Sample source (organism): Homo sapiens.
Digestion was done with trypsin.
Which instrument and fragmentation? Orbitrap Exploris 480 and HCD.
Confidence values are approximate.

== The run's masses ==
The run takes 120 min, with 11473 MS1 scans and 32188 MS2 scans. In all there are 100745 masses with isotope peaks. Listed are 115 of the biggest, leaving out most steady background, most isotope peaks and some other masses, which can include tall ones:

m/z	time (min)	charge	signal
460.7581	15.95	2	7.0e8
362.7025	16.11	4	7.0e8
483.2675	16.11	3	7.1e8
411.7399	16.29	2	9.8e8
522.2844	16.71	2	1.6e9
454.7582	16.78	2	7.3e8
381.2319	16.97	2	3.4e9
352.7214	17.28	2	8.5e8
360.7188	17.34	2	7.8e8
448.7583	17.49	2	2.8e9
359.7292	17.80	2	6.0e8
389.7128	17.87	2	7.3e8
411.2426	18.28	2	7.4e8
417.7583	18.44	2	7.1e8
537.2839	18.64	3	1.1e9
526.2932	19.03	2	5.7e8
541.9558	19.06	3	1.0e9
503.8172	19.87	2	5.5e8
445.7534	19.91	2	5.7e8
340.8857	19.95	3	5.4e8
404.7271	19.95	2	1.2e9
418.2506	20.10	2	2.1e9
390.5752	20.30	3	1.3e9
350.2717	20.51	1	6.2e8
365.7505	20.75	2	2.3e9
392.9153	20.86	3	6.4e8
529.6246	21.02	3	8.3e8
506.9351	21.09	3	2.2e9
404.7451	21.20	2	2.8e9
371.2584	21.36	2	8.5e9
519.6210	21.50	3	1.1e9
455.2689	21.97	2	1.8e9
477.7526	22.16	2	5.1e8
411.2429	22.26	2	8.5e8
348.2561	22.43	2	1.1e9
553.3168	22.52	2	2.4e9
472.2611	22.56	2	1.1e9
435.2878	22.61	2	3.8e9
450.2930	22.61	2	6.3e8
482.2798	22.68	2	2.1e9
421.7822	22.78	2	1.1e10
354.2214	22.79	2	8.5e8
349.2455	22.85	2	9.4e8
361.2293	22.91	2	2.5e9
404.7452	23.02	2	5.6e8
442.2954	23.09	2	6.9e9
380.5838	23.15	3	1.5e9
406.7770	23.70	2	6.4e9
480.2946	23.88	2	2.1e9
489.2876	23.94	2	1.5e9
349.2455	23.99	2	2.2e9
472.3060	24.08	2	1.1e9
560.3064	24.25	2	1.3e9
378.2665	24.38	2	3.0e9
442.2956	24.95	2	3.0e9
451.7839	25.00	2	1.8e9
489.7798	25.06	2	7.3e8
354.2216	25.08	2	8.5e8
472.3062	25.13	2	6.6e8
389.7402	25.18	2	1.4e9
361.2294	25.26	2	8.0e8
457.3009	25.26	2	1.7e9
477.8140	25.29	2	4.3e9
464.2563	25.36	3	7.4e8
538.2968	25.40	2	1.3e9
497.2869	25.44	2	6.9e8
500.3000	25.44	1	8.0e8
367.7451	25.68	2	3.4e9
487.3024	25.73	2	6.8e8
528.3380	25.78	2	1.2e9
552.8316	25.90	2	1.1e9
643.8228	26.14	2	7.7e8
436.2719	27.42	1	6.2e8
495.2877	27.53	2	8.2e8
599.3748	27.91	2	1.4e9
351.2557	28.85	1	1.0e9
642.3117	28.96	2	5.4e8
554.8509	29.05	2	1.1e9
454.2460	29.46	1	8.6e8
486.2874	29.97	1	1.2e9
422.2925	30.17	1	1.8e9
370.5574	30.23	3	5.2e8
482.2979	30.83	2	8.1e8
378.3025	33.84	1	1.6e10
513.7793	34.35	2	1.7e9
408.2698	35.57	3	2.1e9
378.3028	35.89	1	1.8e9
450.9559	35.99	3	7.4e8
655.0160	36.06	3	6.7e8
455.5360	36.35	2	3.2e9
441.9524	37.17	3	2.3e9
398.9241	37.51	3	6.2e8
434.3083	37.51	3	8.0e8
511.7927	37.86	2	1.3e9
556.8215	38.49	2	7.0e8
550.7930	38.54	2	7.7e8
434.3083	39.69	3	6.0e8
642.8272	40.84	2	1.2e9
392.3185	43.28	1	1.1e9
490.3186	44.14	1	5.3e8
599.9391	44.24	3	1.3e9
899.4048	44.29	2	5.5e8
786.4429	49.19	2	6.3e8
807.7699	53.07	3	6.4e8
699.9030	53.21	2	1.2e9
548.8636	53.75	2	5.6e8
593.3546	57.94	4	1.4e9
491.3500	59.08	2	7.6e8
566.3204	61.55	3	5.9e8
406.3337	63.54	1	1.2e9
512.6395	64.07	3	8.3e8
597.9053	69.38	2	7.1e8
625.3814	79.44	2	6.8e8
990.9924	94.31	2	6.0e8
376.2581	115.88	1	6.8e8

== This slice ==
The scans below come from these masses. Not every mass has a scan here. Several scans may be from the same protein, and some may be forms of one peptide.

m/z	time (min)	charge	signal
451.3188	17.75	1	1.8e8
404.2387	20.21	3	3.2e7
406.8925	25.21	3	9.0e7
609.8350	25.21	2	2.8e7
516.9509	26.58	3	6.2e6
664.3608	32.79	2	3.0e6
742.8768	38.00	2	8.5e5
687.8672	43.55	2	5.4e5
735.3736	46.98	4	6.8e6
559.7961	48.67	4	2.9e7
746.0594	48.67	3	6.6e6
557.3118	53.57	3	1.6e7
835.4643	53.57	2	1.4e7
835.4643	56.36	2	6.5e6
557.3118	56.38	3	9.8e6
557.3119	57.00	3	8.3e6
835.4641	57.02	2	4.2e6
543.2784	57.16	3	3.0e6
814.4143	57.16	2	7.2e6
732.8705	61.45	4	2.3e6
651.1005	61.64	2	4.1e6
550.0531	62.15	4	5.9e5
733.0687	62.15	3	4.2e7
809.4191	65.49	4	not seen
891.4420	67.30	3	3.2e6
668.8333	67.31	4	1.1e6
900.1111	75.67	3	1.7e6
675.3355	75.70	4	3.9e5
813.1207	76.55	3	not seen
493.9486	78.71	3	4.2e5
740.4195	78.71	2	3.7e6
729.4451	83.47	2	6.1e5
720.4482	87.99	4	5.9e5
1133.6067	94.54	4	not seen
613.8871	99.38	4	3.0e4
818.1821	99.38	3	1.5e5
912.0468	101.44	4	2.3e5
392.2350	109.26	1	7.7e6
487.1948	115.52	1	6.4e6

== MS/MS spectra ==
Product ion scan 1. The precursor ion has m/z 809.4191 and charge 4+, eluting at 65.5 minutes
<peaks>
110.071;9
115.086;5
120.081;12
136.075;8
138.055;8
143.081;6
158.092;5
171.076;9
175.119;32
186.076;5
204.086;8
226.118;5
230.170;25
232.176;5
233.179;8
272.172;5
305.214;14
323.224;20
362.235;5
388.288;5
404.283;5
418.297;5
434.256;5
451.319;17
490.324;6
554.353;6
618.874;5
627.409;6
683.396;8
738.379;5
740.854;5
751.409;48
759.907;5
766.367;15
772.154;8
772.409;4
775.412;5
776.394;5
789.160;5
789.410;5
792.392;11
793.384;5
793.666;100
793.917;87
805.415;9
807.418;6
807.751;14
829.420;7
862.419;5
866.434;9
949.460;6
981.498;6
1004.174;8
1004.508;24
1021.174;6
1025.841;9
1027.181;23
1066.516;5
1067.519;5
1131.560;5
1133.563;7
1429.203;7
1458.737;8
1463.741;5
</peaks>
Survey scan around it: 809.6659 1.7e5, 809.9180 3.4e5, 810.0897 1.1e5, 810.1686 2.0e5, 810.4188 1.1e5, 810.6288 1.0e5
Match: [TMTpro]-EK[TMTpro]LQEEM[Oxidation]LQREEAEN[Deamidated]TLQSFR isolated at M+1
Match probability: 90%
Runners-up: none in contention
Protein: Vimentin (VIM, P08670)
Annotation:
m/z 120.08: F immonium
m/z 158.09: y(1)-NH3
m/z 175.12: y(1)
m/z 305.21: cleaved tag
m/z 434.26: b(1)
m/z 490.32: b(3)++
m/z 554.35: b(4)++
m/z 618.87: b(5)++
m/z 683.40: b(6)++
m/z 740.85: y(12)++
m/z 751.41: y(6)
m/z 866.43: y(7)
m/z 1066.52: y(9)
m/z 1067.52: y(9) isotope

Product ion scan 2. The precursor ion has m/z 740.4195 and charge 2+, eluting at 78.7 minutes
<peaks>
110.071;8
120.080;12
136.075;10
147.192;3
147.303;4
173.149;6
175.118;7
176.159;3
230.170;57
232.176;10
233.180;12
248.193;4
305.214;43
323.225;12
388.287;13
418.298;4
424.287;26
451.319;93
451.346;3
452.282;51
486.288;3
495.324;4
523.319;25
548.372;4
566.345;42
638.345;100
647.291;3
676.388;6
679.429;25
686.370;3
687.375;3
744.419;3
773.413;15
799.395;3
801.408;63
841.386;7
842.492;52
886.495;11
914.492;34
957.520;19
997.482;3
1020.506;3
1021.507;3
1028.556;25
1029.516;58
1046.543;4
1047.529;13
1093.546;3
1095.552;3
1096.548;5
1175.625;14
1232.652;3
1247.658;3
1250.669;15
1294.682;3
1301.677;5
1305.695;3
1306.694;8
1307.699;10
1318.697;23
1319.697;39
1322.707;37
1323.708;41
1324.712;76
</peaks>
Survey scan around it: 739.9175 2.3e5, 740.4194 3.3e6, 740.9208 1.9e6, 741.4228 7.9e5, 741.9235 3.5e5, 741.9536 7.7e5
Match: [TMTpro]-FAN[Deamidated]YIDK[TMTpro]
Match probability: 99%
Runners-up: none in contention
Protein: Vimentin (VIM, P08670)
Annotation:
m/z 120.08: F immonium
m/z 136.08: Y immonium
m/z 305.21: cleaved tag
m/z 424.29: a(1)
m/z 451.32: y(1)
m/z 452.28: b(1)
m/z 495.32: a(2)
m/z 523.32: b(2)
m/z 566.35: y(2)
m/z 638.35: b(3)
m/z 679.43: y(3)
m/z 773.41: a(4)
m/z 801.41: b(4)
m/z 842.49: y(4)
m/z 886.50: a(5)
m/z 914.49: b(5)
m/z 957.52: y(5)
m/z 1028.56: y(6)
m/z 1029.52: b(6)

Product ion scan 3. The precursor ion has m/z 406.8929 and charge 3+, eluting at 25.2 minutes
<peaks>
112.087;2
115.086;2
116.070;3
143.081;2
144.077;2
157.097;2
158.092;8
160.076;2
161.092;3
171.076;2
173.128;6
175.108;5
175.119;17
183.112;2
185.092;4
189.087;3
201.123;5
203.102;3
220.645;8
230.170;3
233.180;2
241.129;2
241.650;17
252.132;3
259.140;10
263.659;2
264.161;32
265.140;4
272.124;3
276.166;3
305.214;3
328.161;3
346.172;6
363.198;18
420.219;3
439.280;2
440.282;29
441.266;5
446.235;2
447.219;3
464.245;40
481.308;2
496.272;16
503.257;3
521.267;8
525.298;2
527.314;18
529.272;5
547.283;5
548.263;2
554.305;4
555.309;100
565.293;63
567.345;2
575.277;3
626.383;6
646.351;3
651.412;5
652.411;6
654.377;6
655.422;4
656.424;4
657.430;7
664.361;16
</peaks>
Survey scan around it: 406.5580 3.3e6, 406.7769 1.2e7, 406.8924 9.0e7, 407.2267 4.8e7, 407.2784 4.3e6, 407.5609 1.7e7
Match: [TMTpro]-SYVTTSTR
Match probability: 99%
Runners-up: none in contention
Protein: Vimentin (VIM, P08670)
Annotation:
m/z 112.09: R-NH3 immonium
m/z 158.09: y(1)-NH3
m/z 161.09: internal-TS-CO
m/z 171.08: internal-TS-H2O
m/z 173.13: internal-VT-CO
m/z 175.11: internal-TT-CO
m/z 175.12: y(1)
m/z 183.11: internal-VT-H2O
m/z 185.09: internal-TT-H2O
m/z 189.09: internal-TS
m/z 201.12: internal-VT
m/z 203.10: internal-TT
m/z 259.14: y(2)-NH3
m/z 276.17: y(2)
m/z 305.21: cleaved tag
m/z 346.17: y(3)-NH3
m/z 363.20: y(3)
m/z 446.24: y(4)-H2O
m/z 447.22: y(4)-NH3
m/z 464.25: y(4)
m/z 527.31: a(2)
m/z 547.28: y(5)-H2O
m/z 548.26: y(5)-NH3
m/z 555.31: b(2)
m/z 565.29: y(5)
m/z 626.38: a(3)
m/z 646.35: y(6)-H2O
m/z 654.38: b(3)
m/z 664.36: y(6)

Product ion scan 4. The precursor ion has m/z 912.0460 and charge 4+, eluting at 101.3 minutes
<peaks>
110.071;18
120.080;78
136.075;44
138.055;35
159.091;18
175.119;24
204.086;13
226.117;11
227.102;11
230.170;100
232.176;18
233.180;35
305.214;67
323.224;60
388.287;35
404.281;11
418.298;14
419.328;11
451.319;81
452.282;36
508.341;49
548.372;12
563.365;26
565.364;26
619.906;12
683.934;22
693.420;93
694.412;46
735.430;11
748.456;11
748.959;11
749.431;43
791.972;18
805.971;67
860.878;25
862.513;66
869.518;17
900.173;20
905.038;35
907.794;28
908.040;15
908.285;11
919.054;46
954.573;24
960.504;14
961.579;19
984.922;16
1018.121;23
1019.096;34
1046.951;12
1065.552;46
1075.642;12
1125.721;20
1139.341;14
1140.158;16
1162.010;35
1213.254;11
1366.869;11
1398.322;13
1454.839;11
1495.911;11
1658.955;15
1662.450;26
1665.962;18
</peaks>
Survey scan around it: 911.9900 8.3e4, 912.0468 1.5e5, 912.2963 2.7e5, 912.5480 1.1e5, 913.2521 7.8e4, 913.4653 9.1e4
Match: [TMTpro]-FLEQQN[Deamidated]K[TMTpro]ILLAELEQLK[TMTpro]GQGK[TMTpro]
Match probability: 75%
Runners-up: [TMTpro]-FLEQQ[Deamidated]NK[TMTpro]ILLAELEQLK[TMTpro]GQGK[TMTpro] (15%); [TMTpro]-FLEQ[Deamidated]QNK[TMTpro]ILLAELEQLK[TMTpro]GQGK[TMTpro] (10%)
The site of the modification is ambiguous.
Protein: Vimentin (VIM, P08670)
Annotation under the best match:
m/z 120.08: F immonium
m/z 305.21: cleaved tag
m/z 451.32: y(1)
m/z 452.28: b(1)
m/z 508.34: y(2)
m/z 563.37: y(5)++
m/z 565.36: b(2)
m/z 619.91: y(6)++
m/z 683.93: y(7)++
m/z 693.42: y(4)
m/z 694.41: b(3)
m/z 748.46: y(8)++
m/z 748.96: y(8)++ isotope
m/z 749.43: b(7)++
m/z 805.97: b(8)++
m/z 860.88: y(15)+++
m/z 862.51: b(9)++
m/z 869.52: y(10)++
m/z 905.04: y(11)++
m/z 907.79: precursor-NH3++++
m/z 908.04: precursor-NH3++++ isotope
m/z 908.29: precursor-NH3++++ 2nd isotope
m/z 919.05: b(10)++
m/z 954.57: b(11)++
m/z 961.58: y(12)++
m/z 984.92: b(17)+++
m/z 1018.12: y(13)++
m/z 1019.10: b(12)++
m/z 1065.55: b(6)
m/z 1075.64: b(13)++
m/z 1125.72: y(5)
m/z 1140.16: b(14)++
m/z 1366.87: y(7)
m/z 1495.91: y(8)

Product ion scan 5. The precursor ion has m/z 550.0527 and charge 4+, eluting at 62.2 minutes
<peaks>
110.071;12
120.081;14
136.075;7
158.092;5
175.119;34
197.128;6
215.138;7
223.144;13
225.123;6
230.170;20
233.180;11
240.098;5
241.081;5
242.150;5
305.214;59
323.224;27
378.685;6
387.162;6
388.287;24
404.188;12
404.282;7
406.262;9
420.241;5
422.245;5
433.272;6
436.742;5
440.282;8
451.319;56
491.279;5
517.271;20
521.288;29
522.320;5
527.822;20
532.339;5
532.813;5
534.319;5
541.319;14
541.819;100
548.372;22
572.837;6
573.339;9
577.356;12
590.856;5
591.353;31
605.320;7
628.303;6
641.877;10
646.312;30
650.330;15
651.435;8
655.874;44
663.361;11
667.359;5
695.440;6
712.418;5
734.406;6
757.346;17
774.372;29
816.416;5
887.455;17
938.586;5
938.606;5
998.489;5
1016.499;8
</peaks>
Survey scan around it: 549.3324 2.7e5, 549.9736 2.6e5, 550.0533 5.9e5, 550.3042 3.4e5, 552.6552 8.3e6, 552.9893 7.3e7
Match: [TMTpro]-TN[Deamidated]EK[TMTpro]VELQELNDR
Match probability: 99%
Runners-up: none in contention
Protein: Vimentin (VIM, P08670) (or a close relative)
Annotation:
m/z 158.09: y(1)-NH3
m/z 175.12: y(1)
m/z 242.15: internal-LQ
m/z 305.21: cleaved tag
m/z 378.69: y(6)-H2O++
m/z 387.16: y(3)-NH3
m/z 404.19: y(3)
m/z 406.26: b(1)
m/z 517.27: y(4)
m/z 521.29: b(2)
m/z 532.81: b(4)-H2O++
m/z 541.82: b(4)++
m/z 591.35: b(5)++
m/z 628.30: y(5)-H2O
m/z 646.31: y(5)
m/z 650.33: b(3)
m/z 655.87: b(6)++
m/z 712.42: b(7)++
m/z 757.35: y(6)-NH3
m/z 774.37: y(6)
m/z 887.46: y(7)
m/z 998.49: y(8)-H2O
m/z 1016.50: y(8)

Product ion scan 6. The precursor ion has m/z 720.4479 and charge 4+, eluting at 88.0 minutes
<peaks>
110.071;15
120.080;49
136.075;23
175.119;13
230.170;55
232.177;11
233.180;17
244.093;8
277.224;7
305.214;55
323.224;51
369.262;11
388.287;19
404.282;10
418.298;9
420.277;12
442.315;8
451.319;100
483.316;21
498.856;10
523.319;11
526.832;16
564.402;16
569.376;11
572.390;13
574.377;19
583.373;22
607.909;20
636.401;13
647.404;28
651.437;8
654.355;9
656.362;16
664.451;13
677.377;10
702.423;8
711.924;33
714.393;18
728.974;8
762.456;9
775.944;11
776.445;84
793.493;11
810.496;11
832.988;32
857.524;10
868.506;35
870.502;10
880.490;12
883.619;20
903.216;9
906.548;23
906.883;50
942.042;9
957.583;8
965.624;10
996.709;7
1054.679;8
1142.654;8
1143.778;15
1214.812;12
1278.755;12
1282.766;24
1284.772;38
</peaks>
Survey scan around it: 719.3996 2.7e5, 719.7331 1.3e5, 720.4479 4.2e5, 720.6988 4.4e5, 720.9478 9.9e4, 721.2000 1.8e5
Match: [TMTpro]-K[TMTpro]VESLQEEIAFLK[TMTpro]K[TMTpro]
Match probability: 99%
Runners-up: none in contention
Protein: Vimentin (VIM, P08670)
Annotation:
m/z 120.08: F immonium
m/z 305.21: cleaved tag
m/z 369.26: b(1)++
m/z 442.32: y(2)++
m/z 451.32: y(1)
m/z 483.32: b(3)++
m/z 498.86: y(3)++
m/z 526.83: b(4)++
m/z 572.39: y(4)++
m/z 583.37: b(5)++
m/z 607.91: y(5)++
m/z 647.40: b(6)++
m/z 664.45: y(6)++
m/z 711.92: b(7)++
m/z 728.97: y(7)++
m/z 776.45: b(8)++
m/z 793.49: y(8)++
m/z 832.99: b(9)++
m/z 857.52: y(9)++
m/z 868.51: b(10)++
m/z 883.62: y(2)
m/z 942.04: b(11)++
m/z 957.58: y(11)++
m/z 965.62: b(3)
m/z 996.71: y(3)
m/z 1143.78: y(4)
m/z 1214.81: y(5)

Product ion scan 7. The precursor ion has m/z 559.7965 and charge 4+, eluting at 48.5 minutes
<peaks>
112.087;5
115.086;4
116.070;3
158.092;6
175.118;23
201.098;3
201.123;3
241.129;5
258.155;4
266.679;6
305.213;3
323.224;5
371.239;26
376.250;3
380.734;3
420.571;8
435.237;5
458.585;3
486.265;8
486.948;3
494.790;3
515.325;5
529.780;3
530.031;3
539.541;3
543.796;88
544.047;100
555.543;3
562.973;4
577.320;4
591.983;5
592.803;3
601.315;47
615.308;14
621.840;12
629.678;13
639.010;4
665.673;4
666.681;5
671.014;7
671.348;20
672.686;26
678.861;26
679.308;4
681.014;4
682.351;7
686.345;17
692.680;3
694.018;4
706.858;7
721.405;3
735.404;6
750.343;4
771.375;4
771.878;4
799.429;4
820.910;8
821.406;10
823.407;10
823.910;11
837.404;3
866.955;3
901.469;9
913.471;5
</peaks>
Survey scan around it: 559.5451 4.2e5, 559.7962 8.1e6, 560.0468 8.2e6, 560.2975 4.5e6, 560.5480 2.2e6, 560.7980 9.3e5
Match: [TMTpro]-ARVEVERDNLAEDIM[Oxidation]R
Match probability: 99%
Runners-up: none in contention
Protein: Vimentin (VIM, P08670)
Annotation:
m/z 112.09: R-NH3 immonium
m/z 158.09: y(1)-NH3
m/z 175.12: y(1)
m/z 258.16: y(2)-CH4SO
m/z 266.68: b(2)++
m/z 305.21: cleaved tag
m/z 371.24: y(3)-CH4SO
m/z 376.25: b(1)
m/z 380.73: b(4)++
m/z 420.57: b(8)+++
m/z 435.24: y(3)
m/z 458.59: b(9)+++
m/z 486.27: y(4)-CH4SO
m/z 494.79: b(6)++
m/z 515.33: b(2)-NH3
m/z 543.80: precursor-CH4SO++++
m/z 544.05: precursor-CH4SO++++ isotope
m/z 555.54: precursor-NH3++++
m/z 562.97: b(12)+++
m/z 601.32: b(13)+++
m/z 615.31: y(5)-CH4SO
m/z 621.84: b(8)-NH3++
m/z 639.01: b(14)+++
m/z 678.86: b(9)-NH3++
m/z 679.31: y(5)
m/z 686.35: y(6)-CH4SO
m/z 735.40: b(10)-NH3++
m/z 750.34: y(6)
m/z 799.43: y(7)-CH4SO
m/z 901.47: b(13)++
m/z 913.47: y(8)-CH4SO

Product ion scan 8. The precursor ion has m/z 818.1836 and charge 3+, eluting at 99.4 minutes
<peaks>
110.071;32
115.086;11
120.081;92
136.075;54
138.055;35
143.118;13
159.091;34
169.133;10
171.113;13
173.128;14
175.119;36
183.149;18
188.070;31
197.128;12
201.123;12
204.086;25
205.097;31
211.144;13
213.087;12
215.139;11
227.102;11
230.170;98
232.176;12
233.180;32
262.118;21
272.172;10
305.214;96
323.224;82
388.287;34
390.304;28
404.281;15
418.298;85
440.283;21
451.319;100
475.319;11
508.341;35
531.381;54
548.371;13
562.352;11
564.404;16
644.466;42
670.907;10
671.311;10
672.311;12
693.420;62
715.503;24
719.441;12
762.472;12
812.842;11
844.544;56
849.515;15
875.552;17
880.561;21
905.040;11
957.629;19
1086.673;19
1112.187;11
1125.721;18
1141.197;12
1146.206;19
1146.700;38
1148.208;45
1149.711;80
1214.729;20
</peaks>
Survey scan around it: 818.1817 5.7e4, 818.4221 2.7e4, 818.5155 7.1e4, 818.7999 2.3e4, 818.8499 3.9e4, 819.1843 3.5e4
Match: [TMTpro]-ILLAELEQLK[TMTpro]GQGK[TMTpro]
Match probability: 99%
Runners-up: none in contention
Protein: Vimentin (VIM, P08670)
Annotation:
m/z 305.21: cleaved tag
m/z 390.30: a(1)
m/z 418.30: b(1)
m/z 451.32: y(1)
m/z 508.34: y(2)
m/z 531.38: b(2)
m/z 644.47: b(3)
m/z 693.42: y(4)
m/z 715.50: b(4)
m/z 844.54: b(5)
m/z 880.56: b(10)++
m/z 905.04: y(11)++
m/z 957.63: b(6)
m/z 1086.67: b(7)
m/z 1125.72: y(5)
m/z 1214.73: b(8)

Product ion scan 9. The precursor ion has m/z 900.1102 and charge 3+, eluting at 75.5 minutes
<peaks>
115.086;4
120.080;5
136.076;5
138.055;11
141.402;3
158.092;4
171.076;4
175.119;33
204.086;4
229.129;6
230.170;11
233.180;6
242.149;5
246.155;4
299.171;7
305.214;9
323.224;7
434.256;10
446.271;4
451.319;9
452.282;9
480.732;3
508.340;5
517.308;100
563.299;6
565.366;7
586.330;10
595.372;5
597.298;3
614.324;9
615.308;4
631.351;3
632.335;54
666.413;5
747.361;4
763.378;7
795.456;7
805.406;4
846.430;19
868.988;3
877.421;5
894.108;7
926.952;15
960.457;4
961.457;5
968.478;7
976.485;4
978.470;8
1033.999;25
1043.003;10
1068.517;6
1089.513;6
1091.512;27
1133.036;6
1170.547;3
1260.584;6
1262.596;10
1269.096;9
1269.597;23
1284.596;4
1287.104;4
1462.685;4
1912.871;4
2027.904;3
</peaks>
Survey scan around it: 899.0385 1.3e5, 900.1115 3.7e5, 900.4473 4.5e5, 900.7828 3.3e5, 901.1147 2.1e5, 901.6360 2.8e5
Match: [TMTpro]-EEAENTLQSFRQDVDN[Deamidated]ASLAR
Match probability: 99%
Runners-up: none in contention
Protein: Vimentin (VIM, P08670)
Annotation:
m/z 120.08: F immonium
m/z 158.09: y(1)-NH3
m/z 175.12: y(1)
m/z 229.13: y(2)-NH3
m/z 242.15: internal-LQ
m/z 246.16: y(2)
m/z 305.21: cleaved tag
m/z 434.26: b(1)
m/z 446.27: y(4)
m/z 517.31: y(5)
m/z 563.30: b(2)
m/z 614.32: y(6)-H2O
m/z 615.31: y(6)-NH3
m/z 632.34: y(6)
m/z 747.36: y(7)
m/z 763.38: b(4)
m/z 805.41: b(11)++
m/z 846.43: y(8)
m/z 877.42: b(5)
m/z 894.11: precursor-H2O+++
m/z 926.95: b(13)++
m/z 960.46: b(6)-H2O
m/z 961.46: y(9)
m/z 968.48: y(17)++
m/z 976.49: b(14)++
m/z 978.47: b(6)
m/z 1034.00: b(15)++
m/z 1068.52: y(19)++
m/z 1089.51: y(10)
m/z 1091.51: b(16)++
m/z 1133.04: y(20)++
m/z 1170.55: b(18)++
m/z 1262.60: b(20)++
m/z 1462.69: y(13)-NH3

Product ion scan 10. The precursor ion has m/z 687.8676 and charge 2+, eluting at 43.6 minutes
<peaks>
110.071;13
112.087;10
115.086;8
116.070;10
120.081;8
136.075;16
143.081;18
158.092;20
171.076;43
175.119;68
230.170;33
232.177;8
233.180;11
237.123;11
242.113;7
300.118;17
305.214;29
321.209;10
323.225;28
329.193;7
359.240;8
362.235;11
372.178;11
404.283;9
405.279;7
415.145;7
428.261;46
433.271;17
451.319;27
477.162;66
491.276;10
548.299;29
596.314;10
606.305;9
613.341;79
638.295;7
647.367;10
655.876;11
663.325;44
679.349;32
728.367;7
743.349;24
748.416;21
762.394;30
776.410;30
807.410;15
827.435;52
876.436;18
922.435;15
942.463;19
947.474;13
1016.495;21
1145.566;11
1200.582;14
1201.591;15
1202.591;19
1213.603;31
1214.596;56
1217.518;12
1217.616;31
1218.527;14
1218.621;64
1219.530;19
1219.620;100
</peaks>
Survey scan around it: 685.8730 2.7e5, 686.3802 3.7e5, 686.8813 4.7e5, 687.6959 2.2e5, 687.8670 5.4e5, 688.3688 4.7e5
Match: [TMTpro]-QDVDNAS[Dehydrated]LAR
Match probability: 90%
Runners-up: none in contention
Protein: Vimentin (VIM, P08670)
Annotation:
m/z 112.09: R-NH3 immonium
m/z 158.09: y(1)-NH3
m/z 175.12: y(1)
m/z 305.21: cleaved tag
m/z 359.24: y(3)
m/z 405.28: a(1)
m/z 428.26: y(4)
m/z 433.27: b(1)
m/z 548.30: b(2)
m/z 596.31: y(6)-NH3
m/z 613.34: y(6)
m/z 647.37: b(3)
m/z 679.35: precursor-NH3++
m/z 728.37: y(7)
m/z 762.39: b(4)
m/z 827.44: y(8)
m/z 876.44: b(5)
m/z 942.46: y(9)
m/z 947.47: b(6)
m/z 1016.50: b(7)

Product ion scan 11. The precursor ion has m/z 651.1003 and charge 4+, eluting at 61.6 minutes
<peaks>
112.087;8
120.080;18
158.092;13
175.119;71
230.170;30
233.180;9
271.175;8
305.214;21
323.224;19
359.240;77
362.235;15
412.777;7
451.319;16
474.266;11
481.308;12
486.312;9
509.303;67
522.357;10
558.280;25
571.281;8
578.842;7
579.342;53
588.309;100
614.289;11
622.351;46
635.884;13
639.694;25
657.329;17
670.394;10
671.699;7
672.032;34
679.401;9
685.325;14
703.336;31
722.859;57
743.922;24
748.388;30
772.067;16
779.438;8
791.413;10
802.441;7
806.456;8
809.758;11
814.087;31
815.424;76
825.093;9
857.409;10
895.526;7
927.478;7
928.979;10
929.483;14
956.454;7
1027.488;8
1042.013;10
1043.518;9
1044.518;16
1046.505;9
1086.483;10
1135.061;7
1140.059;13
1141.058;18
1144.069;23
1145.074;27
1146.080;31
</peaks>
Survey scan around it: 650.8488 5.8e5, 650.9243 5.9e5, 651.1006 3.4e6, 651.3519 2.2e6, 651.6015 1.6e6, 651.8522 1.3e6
Match: [TMTpro]-SK[TMTpro]FADLSEAANRN[Deamidated]NDALR
Match probability: 98%
Runners-up: none in contention
Protein: Vimentin (VIM, P08670)
Annotation:
m/z 112.09: R-NH3 immonium
m/z 120.08: F immonium
m/z 158.09: y(1)-NH3
m/z 175.12: y(1)
m/z 271.18: y(2)-NH3
m/z 305.21: cleaved tag
m/z 359.24: y(3)
m/z 412.78: b(2)++
m/z 474.27: y(4)
m/z 486.31: b(3)++
m/z 558.28: y(10)++
m/z 571.28: y(5)-NH3
m/z 579.34: b(5)++
m/z 588.31: y(5)
m/z 614.29: y(11)-NH3++
m/z 635.88: b(6)++
m/z 670.39: b(7)-H2O++
m/z 672.03: b(13)+++
m/z 679.40: b(7)++
m/z 685.33: y(6)-H2O
m/z 703.34: y(6)
m/z 722.86: y(13)++
m/z 743.92: b(8)++
m/z 748.39: b(15)+++
m/z 772.07: b(16)+++
m/z 779.44: b(9)++
m/z 809.76: b(17)+++
m/z 956.45: y(8)-NH3
m/z 1027.49: y(9)-NH3
m/z 1044.52: y(9)

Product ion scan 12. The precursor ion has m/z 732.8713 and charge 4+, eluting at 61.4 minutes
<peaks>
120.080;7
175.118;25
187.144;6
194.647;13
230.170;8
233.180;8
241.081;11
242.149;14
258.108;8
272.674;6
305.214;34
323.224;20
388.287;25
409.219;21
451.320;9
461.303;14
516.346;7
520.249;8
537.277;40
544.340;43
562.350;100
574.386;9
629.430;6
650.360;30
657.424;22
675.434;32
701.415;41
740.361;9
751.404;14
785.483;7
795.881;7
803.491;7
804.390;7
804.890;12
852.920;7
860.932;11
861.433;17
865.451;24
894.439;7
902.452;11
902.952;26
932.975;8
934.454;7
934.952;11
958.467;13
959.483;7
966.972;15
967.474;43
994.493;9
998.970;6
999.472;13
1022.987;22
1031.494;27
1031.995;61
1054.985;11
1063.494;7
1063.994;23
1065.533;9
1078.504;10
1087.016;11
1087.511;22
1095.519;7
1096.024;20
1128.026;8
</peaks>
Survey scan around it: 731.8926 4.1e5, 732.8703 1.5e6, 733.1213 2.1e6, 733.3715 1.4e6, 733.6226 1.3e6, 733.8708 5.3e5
Match: EK[TMTpro]LQEEM[Oxidation]LQREEAENTLQSFR
Match probability: 99%
Runners-up: none in contention
Protein: Vimentin (VIM, P08670)
Annotation:
m/z 120.08: F immonium
m/z 175.12: y(1)
m/z 242.15: internal-LQ
m/z 258.11: internal-QE
m/z 272.67: b(2)-H2O++
m/z 305.21: cleaved tag
m/z 409.22: y(3)
m/z 520.25: y(4)-NH3
m/z 537.28: y(4)
m/z 544.34: b(2)-H2O
m/z 562.35: b(2)
m/z 650.36: y(5)
m/z 657.42: b(3)-H2O
m/z 675.43: b(3)
m/z 740.36: y(12)++
m/z 751.40: y(6)
m/z 785.48: b(4)-H2O
m/z 795.88: y(13)-NH3++
m/z 803.49: b(4)
m/z 804.39: y(13)++
m/z 804.89: y(13)++ isotope
m/z 860.93: y(14)++
m/z 861.43: y(14)++ isotope
m/z 865.45: y(7)
m/z 902.45: y(15)-CH4SO++
m/z 934.45: y(15)++
m/z 934.95: y(15)++ isotope
m/z 959.48: b(13)-NH3++
m/z 966.97: y(16)-CH4SO++
m/z 994.49: y(8)
m/z 998.97: y(16)++
m/z 999.47: y(16)++ isotope
m/z 1031.49: y(17)-CH4SO++
m/z 1032.00: y(17)-CH4SO++ isotope
m/z 1054.99: y(17)-NH3++
m/z 1063.49: y(17)++
m/z 1065.53: y(9)

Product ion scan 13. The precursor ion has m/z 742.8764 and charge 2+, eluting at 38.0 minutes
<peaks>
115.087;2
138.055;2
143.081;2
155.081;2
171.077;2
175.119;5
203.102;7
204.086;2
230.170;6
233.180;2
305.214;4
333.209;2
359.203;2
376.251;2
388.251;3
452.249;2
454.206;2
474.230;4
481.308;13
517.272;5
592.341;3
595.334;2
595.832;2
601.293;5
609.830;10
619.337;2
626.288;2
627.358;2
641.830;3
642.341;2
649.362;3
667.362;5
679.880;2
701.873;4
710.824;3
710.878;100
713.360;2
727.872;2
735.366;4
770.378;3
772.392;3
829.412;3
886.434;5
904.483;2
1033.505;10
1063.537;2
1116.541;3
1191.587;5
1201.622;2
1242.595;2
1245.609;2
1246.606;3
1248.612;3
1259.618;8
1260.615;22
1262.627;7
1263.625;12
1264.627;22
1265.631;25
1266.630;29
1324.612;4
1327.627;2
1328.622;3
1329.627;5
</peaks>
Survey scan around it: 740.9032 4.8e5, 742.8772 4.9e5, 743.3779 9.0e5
Match: [TMTpro]-M[Oxidation]FGGPGTASRPS
Match probability: 99%
Runners-up: none in contention
Protein: Vimentin (VIM, P08670)
Annotation:
m/z 203.10: y(2)
m/z 305.21: cleaved tag
m/z 359.20: y(3)
m/z 452.25: b(1)
m/z 517.27: y(5)
m/z 592.34: b(3)-CH4SO
m/z 601.29: y(6)-NH3
m/z 641.83: b(10)++
m/z 649.36: b(4)-CH4SO
m/z 710.88: precursor-CH4SO++
m/z 713.36: b(4)
m/z 772.39: y(8)
m/z 829.41: y(9)
m/z 886.43: y(10)
m/z 904.48: b(7)-CH4SO
m/z 1033.51: y(11)
m/z 1265.63: b(10)-NH3
m/z 1266.63: b(10)-NH3 isotope

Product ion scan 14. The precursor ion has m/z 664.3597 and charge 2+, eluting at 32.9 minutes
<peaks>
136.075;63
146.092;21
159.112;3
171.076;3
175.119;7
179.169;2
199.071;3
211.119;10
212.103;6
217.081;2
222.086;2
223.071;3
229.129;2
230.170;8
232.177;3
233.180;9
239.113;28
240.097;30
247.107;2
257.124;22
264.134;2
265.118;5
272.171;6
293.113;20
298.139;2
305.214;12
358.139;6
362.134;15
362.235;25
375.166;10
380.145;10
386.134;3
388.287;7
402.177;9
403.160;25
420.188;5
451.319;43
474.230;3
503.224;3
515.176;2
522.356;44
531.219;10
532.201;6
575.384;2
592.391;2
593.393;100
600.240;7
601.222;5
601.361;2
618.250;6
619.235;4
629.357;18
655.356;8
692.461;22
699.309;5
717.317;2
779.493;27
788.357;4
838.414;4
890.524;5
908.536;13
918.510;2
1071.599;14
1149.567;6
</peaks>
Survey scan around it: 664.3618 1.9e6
Match: QQYESVAAK[TMTpro]
Match probability: 99%
Runners-up: none in contention
Protein: Vimentin (VIM, P08670)
Annotation:
m/z 136.08: Y immonium
m/z 199.07: internal-ES-H2O
m/z 217.08: internal-ES
m/z 229.13: a(2)
m/z 239.11: b(2)-H2O
m/z 240.10: b(2)-NH3
m/z 257.12: b(2)
m/z 265.12: internal-YE-CO
m/z 293.11: internal-YE
m/z 305.21: cleaved tag
m/z 362.13: internal-YES-H2O
m/z 380.15: internal-YES
m/z 402.18: b(3)-H2O
m/z 403.16: b(3)-NH3
m/z 420.19: b(3)
m/z 451.32: y(1)
m/z 522.36: y(2)
m/z 531.22: b(4)-H2O
m/z 532.20: b(4)-NH3
m/z 575.38: y(3)-H2O
m/z 593.39: y(3)
m/z 618.25: b(5)-H2O
m/z 619.24: b(5)-NH3
m/z 655.36: precursor-H2O++
m/z 692.46: y(4)
m/z 717.32: b(6)-H2O
m/z 779.49: y(5)
m/z 788.36: b(7)-H2O
m/z 890.52: y(6)-H2O
m/z 908.54: y(6)
m/z 1071.60: y(7)

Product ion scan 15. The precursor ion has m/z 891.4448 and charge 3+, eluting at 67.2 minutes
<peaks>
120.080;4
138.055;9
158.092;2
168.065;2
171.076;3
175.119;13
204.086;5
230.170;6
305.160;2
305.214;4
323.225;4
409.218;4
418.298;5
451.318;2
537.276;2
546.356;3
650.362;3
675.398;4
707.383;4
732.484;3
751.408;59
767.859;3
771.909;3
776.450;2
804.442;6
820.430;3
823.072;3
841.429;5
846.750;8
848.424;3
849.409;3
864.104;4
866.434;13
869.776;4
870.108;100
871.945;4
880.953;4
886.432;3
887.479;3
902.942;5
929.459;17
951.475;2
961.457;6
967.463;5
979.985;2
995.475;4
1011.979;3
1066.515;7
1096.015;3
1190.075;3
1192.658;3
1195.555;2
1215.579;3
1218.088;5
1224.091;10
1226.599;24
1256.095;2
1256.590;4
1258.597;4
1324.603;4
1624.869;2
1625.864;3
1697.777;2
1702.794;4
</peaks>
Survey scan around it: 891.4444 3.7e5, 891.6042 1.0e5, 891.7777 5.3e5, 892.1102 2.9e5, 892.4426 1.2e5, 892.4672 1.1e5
Compared with scan 12, this peptide measures about 256.14 Da lighter. Shared peaks include that scan's y(1), y(3), y(4), y(5) and y(6).
Match: [TMTpro]-LQEEM[Oxidation]LQREEAEN[Deamidated]TLQSFR
Match probability: 99%
Runners-up: none in contention
Protein: Vimentin (VIM, P08670)
Annotation:
m/z 120.08: F immonium
m/z 158.09: y(1)-NH3
m/z 175.12: y(1)
m/z 305.16: y(2)-NH3
m/z 305.21: cleaved tag
m/z 409.22: y(3)
m/z 418.30: b(1)
m/z 537.28: y(4)
m/z 546.36: b(2)
m/z 650.36: y(5)
m/z 675.40: b(3)
m/z 751.41: y(6)
m/z 776.45: a(4)
m/z 804.44: b(4)
m/z 848.42: y(7)-H2O
m/z 849.41: y(7)-NH3
m/z 866.43: y(7)
m/z 870.11: precursor-CH4SO+++
m/z 887.48: b(5)-CH4SO
m/z 951.48: b(5)
m/z 961.46: b(13)++
m/z 995.48: y(8)
m/z 1011.98: b(14)++
m/z 1066.52: y(9)
m/z 1195.56: y(10)
m/z 1324.60: y(11)

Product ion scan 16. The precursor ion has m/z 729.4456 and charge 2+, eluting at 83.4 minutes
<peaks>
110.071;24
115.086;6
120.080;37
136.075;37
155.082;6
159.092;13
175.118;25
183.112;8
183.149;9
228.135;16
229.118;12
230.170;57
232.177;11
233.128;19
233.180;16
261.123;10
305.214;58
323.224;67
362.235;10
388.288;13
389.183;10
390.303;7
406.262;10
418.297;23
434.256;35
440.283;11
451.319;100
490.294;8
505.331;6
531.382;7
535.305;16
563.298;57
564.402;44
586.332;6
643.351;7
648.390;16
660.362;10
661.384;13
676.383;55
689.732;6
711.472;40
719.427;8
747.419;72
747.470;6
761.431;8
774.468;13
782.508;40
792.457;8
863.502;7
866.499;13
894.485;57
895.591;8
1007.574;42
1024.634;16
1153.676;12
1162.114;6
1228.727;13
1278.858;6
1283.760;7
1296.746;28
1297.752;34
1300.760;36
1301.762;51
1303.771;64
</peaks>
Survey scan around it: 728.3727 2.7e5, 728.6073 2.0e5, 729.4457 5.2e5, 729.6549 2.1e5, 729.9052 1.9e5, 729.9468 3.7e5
Match: [TMTpro]-EEIAFLK[TMTpro]
Match probability: 99%
Runners-up: none in contention
Protein: Vimentin (VIM, P08670) (or a close relative)
Annotation:
m/z 120.08: F immonium
m/z 305.21: cleaved tag
m/z 406.26: a(1)
m/z 434.26: b(1)
m/z 451.32: y(1)
m/z 535.31: a(2)
m/z 563.30: b(2)
m/z 564.40: y(2)
m/z 648.39: a(3)
m/z 676.38: b(3)
m/z 711.47: y(3)
m/z 719.43: a(4)
m/z 747.42: b(4)
m/z 782.51: y(4)
m/z 894.49: b(5)
m/z 895.59: y(5)
m/z 1007.57: b(6)
m/z 1024.63: y(6)

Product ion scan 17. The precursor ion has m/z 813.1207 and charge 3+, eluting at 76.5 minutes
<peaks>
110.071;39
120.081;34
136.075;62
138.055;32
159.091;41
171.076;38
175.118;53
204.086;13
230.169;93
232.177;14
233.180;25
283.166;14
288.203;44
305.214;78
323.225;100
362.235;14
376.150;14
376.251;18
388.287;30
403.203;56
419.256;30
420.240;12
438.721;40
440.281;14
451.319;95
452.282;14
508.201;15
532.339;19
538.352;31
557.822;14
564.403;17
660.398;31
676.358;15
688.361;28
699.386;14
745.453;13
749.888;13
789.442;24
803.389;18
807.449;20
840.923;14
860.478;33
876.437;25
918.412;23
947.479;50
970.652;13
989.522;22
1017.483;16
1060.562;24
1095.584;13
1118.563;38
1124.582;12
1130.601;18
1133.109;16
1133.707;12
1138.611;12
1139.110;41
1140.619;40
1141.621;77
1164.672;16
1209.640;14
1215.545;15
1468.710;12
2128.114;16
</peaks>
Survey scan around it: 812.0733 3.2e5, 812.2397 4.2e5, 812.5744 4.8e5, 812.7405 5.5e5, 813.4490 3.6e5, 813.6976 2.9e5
Match: [TMTpro]-NLQEAEEWYK[TMTpro]SK[TMTpro]
Match probability: 99%
Runners-up: none in contention
Protein: Vimentin (VIM, P08670) (or a close relative)
Annotation:
m/z 136.08: Y immonium
m/z 159.09: W immonium
m/z 305.21: cleaved tag
m/z 419.26: b(1)
m/z 451.32: y(1)
m/z 532.34: b(2)
m/z 538.35: y(2)
m/z 660.40: b(3)
m/z 789.44: b(4)
m/z 807.45: precursor-NH3+++
m/z 860.48: b(5)
m/z 970.65: y(3)
m/z 989.52: b(6)
m/z 1118.56: b(7)
m/z 1133.71: y(4)

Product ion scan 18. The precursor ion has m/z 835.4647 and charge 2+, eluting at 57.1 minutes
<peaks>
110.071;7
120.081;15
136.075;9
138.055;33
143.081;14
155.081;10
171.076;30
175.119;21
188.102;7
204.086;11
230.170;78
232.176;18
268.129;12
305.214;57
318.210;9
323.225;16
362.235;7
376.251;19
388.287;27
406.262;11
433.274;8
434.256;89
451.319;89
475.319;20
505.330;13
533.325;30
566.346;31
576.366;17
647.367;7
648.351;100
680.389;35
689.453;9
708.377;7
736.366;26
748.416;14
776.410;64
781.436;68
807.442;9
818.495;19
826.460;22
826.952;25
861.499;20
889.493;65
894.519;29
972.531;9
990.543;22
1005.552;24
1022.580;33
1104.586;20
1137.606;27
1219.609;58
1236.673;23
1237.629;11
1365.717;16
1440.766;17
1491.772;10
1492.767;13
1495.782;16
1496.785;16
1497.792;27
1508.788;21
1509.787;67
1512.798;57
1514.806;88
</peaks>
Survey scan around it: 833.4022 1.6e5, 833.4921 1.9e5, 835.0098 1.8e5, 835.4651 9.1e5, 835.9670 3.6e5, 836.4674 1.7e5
Match: [TMTpro]-Q[Deamidated]VDQLTNDK[TMTpro]
Match probability: 99%
Runners-up: none in contention
Protein: Vimentin (VIM, P08670)
Annotation:
m/z 305.21: cleaved tag
m/z 406.26: a(1)
m/z 434.26: b(1)
m/z 451.32: y(1)
m/z 505.33: a(2)
m/z 533.33: b(2)
m/z 566.35: y(2)
m/z 648.35: b(3)
m/z 680.39: y(3)
m/z 748.42: a(4)
m/z 776.41: b(4)
m/z 781.44: y(4)
m/z 826.46: precursor-H2O++
m/z 826.95: precursor-NH3++
m/z 861.50: a(5)
m/z 889.49: b(5)
m/z 894.52: y(5)
m/z 972.53: b(6)-H2O
m/z 990.54: b(6)
m/z 1005.55: y(6)-NH3
m/z 1022.58: y(6)
m/z 1104.59: b(7)
m/z 1137.61: y(7)
m/z 1219.61: b(8)
m/z 1236.67: y(8)

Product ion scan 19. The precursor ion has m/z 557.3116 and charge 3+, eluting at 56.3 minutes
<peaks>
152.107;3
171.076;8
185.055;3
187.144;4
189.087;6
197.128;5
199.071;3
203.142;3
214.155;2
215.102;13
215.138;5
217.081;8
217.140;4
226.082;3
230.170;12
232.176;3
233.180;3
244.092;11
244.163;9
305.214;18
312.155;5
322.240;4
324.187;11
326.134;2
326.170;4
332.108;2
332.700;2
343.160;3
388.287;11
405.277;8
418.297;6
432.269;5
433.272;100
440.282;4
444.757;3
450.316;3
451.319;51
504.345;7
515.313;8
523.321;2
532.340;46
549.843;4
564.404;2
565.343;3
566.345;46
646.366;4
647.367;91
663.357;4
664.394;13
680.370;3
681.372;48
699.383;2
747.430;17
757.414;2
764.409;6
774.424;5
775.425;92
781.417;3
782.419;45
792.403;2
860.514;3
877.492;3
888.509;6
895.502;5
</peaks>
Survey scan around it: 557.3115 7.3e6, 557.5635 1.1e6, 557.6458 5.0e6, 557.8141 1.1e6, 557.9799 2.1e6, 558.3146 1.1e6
Match: [TMTpro]-QVDQLTN[Deamidated]DK[TMTpro]
Match probability: 99%
Runners-up: none in contention
Protein: Vimentin (VIM, P08670)
Annotation:
m/z 187.14: internal-LT-CO
m/z 189.09: internal-TN[Deamidated]-CO
m/z 197.13: internal-LT-H2O
m/z 199.07: internal-TN[Deamidated]-H2O
m/z 215.10: internal-VD
m/z 215.14: internal-LT
m/z 217.08: internal-TN[Deamidated]
m/z 244.09: internal-DQ
m/z 305.21: cleaved tag
m/z 332.11: internal-TN[Deamidated]D
m/z 343.16: internal-VDQ
m/z 405.28: a(1)
m/z 433.27: b(1)
m/z 451.32: y(1)
m/z 504.35: a(2)
m/z 515.31: b(2)-NH3
m/z 532.34: b(2)
m/z 566.35: y(2)
m/z 647.37: b(3)
m/z 663.36: y(3)-H2O
m/z 681.37: y(3)
m/z 747.43: a(4)
m/z 757.41: b(4)-H2O
m/z 764.41: y(4)-H2O
m/z 775.43: b(4)
m/z 782.42: y(4)
m/z 860.51: a(5)
m/z 877.49: y(5)-H2O
m/z 888.51: b(5)
m/z 895.50: y(5)

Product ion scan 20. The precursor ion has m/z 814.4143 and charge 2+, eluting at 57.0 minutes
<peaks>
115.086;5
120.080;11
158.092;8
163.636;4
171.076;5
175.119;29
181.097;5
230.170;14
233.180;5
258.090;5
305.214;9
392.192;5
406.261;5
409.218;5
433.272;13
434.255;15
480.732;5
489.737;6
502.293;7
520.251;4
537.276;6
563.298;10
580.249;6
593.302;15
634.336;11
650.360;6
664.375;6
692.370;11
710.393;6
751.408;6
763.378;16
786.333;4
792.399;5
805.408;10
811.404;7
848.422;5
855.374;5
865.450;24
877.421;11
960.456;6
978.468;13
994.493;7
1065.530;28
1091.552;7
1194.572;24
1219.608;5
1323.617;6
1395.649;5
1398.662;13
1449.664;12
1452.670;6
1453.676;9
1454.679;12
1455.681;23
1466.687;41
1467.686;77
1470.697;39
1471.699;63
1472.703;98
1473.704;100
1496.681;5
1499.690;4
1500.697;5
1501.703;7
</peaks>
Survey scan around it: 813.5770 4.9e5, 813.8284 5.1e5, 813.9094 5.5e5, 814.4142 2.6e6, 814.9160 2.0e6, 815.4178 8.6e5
Compared with scan 9, the neutral mass is about 1070.49 Da lighter. Shared peaks include scan 9's b(1), b(2), b(4), b(5), b(6) and y(1).
Match: [TMTpro]-EEAENTLQSFR
Match probability: 99%
Runners-up: none in contention
Protein: Vimentin (VIM, P08670)
Annotation:
m/z 120.08: F immonium
m/z 158.09: y(1)-NH3
m/z 175.12: y(1)
m/z 305.21: cleaved tag
m/z 392.19: y(3)-NH3
m/z 406.26: a(1)
m/z 409.22: y(3)
m/z 434.26: b(1)
m/z 520.25: y(4)-NH3
m/z 537.28: y(4)
m/z 563.30: b(2)
m/z 634.34: b(3)
m/z 650.36: y(5)
m/z 751.41: y(6)
m/z 763.38: b(4)
m/z 805.41: precursor-H2O++
m/z 848.42: y(7)-NH3
m/z 865.45: y(7)
m/z 877.42: b(5)
m/z 960.46: b(6)-H2O
m/z 978.47: b(6)
m/z 994.49: y(8)
m/z 1065.53: y(9)
m/z 1091.55: b(7)
m/z 1194.57: y(10)
m/z 1219.61: b(8)

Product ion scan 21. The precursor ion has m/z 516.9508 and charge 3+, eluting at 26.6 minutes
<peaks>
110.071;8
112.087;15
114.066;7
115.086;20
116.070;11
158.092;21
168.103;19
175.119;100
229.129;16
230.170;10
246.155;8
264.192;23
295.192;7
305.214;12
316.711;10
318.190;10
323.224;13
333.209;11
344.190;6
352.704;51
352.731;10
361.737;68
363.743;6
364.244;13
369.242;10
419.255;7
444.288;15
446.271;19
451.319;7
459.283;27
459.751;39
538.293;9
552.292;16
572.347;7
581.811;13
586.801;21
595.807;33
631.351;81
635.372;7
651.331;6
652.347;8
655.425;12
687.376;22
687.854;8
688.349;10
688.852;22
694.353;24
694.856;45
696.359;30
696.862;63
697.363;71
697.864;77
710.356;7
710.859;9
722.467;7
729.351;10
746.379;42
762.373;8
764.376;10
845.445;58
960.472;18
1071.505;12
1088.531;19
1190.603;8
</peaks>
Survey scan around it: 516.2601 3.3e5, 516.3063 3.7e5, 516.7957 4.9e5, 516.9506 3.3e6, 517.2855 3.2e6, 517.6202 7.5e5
Compared with scan 9, this peptide measures about 1149.48 Da lighter. Recurring here: scan 9's y(1), y(2) and y(4). Moved by the same mass, divided by the ion's charge: scan 9's b(18)++ to 595.81 (b(8)++ here).
Match: [TMTpro]-RQDVDNASLAR
Match probability: 99%
Runners-up: none in contention
Protein: Vimentin (VIM, P08670)
Annotation:
m/z 112.09: R-NH3 immonium
m/z 158.09: y(1)-NH3
m/z 175.12: y(1)
m/z 229.13: y(2)-NH3
m/z 246.16: y(2)
m/z 295.19: b(2)++
m/z 305.21: cleaved tag
m/z 344.19: b(3)-NH3++
m/z 352.70: b(3)++
m/z 446.27: y(4)
m/z 459.75: b(5)++
m/z 552.29: b(7)++
m/z 572.35: b(2)-NH3
m/z 586.80: b(8)-H2O++
m/z 595.81: b(8)++
m/z 631.35: y(6)
m/z 652.35: b(9)++
m/z 687.38: b(3)-NH3
m/z 729.35: y(7)-NH3
m/z 746.38: y(7)
m/z 845.45: y(8)
m/z 960.47: y(9)
m/z 1071.51: y(10)-NH3
m/z 1088.53: y(10)
m/z 1190.60: b(8)

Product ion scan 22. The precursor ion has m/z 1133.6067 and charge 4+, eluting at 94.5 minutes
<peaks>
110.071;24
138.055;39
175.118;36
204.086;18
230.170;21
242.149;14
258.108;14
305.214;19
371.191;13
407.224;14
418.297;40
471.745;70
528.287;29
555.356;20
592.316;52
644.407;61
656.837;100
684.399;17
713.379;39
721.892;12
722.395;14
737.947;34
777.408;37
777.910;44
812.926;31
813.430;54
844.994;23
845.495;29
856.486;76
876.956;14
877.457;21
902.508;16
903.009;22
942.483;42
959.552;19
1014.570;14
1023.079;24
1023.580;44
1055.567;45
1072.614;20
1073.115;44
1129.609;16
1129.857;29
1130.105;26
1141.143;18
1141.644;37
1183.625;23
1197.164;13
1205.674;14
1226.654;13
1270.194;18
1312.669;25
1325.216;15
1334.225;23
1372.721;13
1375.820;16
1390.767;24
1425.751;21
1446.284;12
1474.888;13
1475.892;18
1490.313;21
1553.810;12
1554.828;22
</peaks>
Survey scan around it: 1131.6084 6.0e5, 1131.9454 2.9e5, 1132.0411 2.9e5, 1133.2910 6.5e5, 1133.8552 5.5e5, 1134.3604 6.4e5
Match: [TMTpro]-LHEEEIQELQAQIQEQHVQIDVDVSK[TMTpro]PDLTAALR
Match probability: 99%
Runners-up: none in contention
Protein: Vimentin (VIM, P08670)
Annotation:
m/z 110.07: H immonium
m/z 175.12: y(1)
m/z 242.15: internal-IQ
m/z 258.11: internal-QE
m/z 305.21: cleaved tag
m/z 371.19: internal-EIQ
m/z 407.22: b(4)++
m/z 418.30: b(1)
m/z 471.75: b(5)++
m/z 528.29: b(6)++
m/z 555.36: b(2)
m/z 592.32: b(7)++
m/z 644.41: y(6)
m/z 656.84: b(8)++
m/z 684.40: b(3)
m/z 713.38: b(9)++
m/z 737.95: y(11)++
m/z 777.41: b(10)++
m/z 777.91: b(10)++ isotope
m/z 812.93: b(11)++
m/z 813.43: b(11)++ isotope
m/z 844.99: y(13)++
m/z 845.50: y(13)++ isotope
m/z 856.49: y(8)
m/z 876.96: b(12)++
m/z 877.46: b(12)++ isotope
m/z 902.51: y(14)++
m/z 903.01: y(14)++ isotope
m/z 942.48: b(5)
m/z 1014.57: y(16)-NH3++
m/z 1023.08: y(16)++
m/z 1023.58: y(16)++ isotope
m/z 1055.57: b(6)
m/z 1072.61: y(17)++
m/z 1073.12: y(17)++ isotope
m/z 1141.14: y(18)++
m/z 1141.64: y(18)++ isotope
m/z 1183.63: b(7)
m/z 1312.67: b(8)
m/z 1325.22: y(21)-NH3++
m/z 1375.82: y(10)
m/z 1425.75: b(9)
m/z 1474.89: y(11)
m/z 1475.89: y(11) isotope
m/z 1553.81: b(10)

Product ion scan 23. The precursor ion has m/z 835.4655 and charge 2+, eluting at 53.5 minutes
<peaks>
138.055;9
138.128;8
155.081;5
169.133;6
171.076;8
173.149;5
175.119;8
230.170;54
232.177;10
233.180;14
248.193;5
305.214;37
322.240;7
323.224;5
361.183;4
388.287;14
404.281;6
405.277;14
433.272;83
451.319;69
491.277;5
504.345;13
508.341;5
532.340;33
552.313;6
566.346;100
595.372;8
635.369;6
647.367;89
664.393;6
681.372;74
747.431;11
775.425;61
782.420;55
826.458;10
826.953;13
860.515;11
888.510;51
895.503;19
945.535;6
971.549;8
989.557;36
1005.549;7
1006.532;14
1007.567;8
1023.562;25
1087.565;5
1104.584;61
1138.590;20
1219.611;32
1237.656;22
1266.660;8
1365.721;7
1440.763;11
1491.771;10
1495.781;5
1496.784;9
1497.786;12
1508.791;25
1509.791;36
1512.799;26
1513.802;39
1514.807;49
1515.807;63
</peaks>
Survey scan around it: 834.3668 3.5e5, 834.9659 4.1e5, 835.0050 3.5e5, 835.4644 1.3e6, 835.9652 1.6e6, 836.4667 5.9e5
The same precursor as scan 18, but 4 min earlier. A modification may sit on another residue here, which would move the fragments between the two sites. Recurring here: scan 18's b(7), b(8), y(1) and y(2).
Match: [TMTpro]-QVDQLTN[Deamidated]DK[TMTpro]
Match probability: 99%
Runners-up: none in contention
Protein: Vimentin (VIM, P08670)
Annotation:
m/z 305.21: cleaved tag
m/z 405.28: a(1)
m/z 433.27: b(1)
m/z 451.32: y(1)
m/z 504.35: a(2)
m/z 532.34: b(2)
m/z 566.35: y(2)
m/z 647.37: b(3)
m/z 681.37: y(3)
m/z 747.43: a(4)
m/z 775.43: b(4)
m/z 782.42: y(4)
m/z 826.46: precursor-H2O++
m/z 826.95: precursor-NH3++
m/z 860.52: a(5)
m/z 888.51: b(5)
m/z 895.50: y(5)
m/z 971.55: b(6)-H2O
m/z 989.56: b(6)
m/z 1005.55: y(6)-H2O
m/z 1006.53: y(6)-NH3
m/z 1023.56: y(6)
m/z 1087.57: b(7)-NH3
m/z 1104.58: b(7)
m/z 1138.59: y(7)
m/z 1219.61: b(8)
m/z 1237.66: y(8)

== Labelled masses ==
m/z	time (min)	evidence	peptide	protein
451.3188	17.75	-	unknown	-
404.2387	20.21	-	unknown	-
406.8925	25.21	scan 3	[TMTpro]-SYVTTSTR	VIM
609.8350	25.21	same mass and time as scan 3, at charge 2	[TMTpro]-SYVTTSTR	VIM
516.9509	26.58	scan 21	[TMTpro]-RQDVDNASLAR	VIM
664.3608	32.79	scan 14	QQYESVAAK[TMTpro]	VIM
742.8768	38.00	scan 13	[TMTpro]-M[Oxidation]FGGPGTASRPS	VIM
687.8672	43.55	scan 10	[TMTpro]-QDVDNAS[Dehydrated]LAR	VIM
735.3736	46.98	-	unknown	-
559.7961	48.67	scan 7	[TMTpro]-ARVEVERDNLAEDIM[Oxidation]R	VIM
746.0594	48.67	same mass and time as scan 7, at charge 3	[TMTpro]-ARVEVERDNLAEDIM[Oxidation]R	VIM
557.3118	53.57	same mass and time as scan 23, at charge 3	[TMTpro]-QVDQLTN[Deamidated]DK[TMTpro]	VIM
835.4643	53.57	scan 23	[TMTpro]-QVDQLTN[Deamidated]DK[TMTpro]	VIM
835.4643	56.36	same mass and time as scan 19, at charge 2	[TMTpro]-QVDQLTN[Deamidated]DK[TMTpro]	VIM
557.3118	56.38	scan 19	[TMTpro]-QVDQLTN[Deamidated]DK[TMTpro]	VIM
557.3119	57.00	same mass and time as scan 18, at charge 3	[TMTpro]-Q[Deamidated]VDQLTNDK[TMTpro]	VIM
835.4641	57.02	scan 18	[TMTpro]-Q[Deamidated]VDQLTNDK[TMTpro]	VIM
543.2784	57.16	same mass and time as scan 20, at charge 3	[TMTpro]-EEAENTLQSFR	VIM
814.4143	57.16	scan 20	[TMTpro]-EEAENTLQSFR	VIM
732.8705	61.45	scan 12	EK[TMTpro]LQEEM[Oxidation]LQREEAENTLQSFR	VIM
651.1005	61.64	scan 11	[TMTpro]-SK[TMTpro]FADLSEAANRN[Deamidated]NDALR	VIM
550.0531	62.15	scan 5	[TMTpro]-TN[Deamidated]EK[TMTpro]VELQELNDR	VIM (or a close relative)
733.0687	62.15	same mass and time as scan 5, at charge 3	[TMTpro]-TN[Deamidated]EK[TMTpro]VELQELNDR	VIM (or a close relative)
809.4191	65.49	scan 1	[TMTpro]-EK[TMTpro]LQEEM[Oxidation]LQREEAEN[Deamidated]TLQSFR isolated at M+1	VIM
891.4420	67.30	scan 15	[TMTpro]-LQEEM[Oxidation]LQREEAEN[Deamidated]TLQSFR	VIM
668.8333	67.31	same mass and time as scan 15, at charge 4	[TMTpro]-LQEEM[Oxidation]LQREEAEN[Deamidated]TLQSFR	VIM
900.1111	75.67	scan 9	[TMTpro]-EEAENTLQSFRQDVDN[Deamidated]ASLAR	VIM
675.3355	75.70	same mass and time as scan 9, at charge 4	[TMTpro]-EEAENTLQSFRQDVDN[Deamidated]ASLAR	VIM
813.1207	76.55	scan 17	[TMTpro]-NLQEAEEWYK[TMTpro]SK[TMTpro]	VIM (or a close relative)
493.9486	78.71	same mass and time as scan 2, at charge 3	[TMTpro]-FAN[Deamidated]YIDK[TMTpro]	VIM
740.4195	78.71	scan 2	[TMTpro]-FAN[Deamidated]YIDK[TMTpro]	VIM
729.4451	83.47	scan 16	[TMTpro]-EEIAFLK[TMTpro]	VIM (or a close relative)
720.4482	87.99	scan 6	[TMTpro]-K[TMTpro]VESLQEEIAFLK[TMTpro]K[TMTpro]	VIM
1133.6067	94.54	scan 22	[TMTpro]-LHEEEIQELQAQIQEQHVQIDVDVSK[TMTpro]PDLTAALR	VIM
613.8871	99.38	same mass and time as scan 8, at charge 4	[TMTpro]-ILLAELEQLK[TMTpro]GQGK[TMTpro]	VIM
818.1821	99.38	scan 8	[TMTpro]-ILLAELEQLK[TMTpro]GQGK[TMTpro]	VIM
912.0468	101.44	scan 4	[TMTpro]-FLEQQN[Deamidated]K[TMTpro]ILLAELEQLK[TMTpro]GQGK[TMTpro] (site uncertain)	VIM
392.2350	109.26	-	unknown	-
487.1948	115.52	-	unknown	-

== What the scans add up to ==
- Scans 1, 2, 3, 4, 5, 6, 7, 8, 9, 10, 11, 12, 13, 14, 15, 16, 17, 18, 19, 20, 21, 22 and 23: 20 peptides of Vimentin (VIM, P08670). These scans cover residues 14-25, 29-36, 101-120, 123-143, 160-184, 187-217, 223-270 and 274-310 of its 466 residues. 3 of the peptides could also come from a close relative.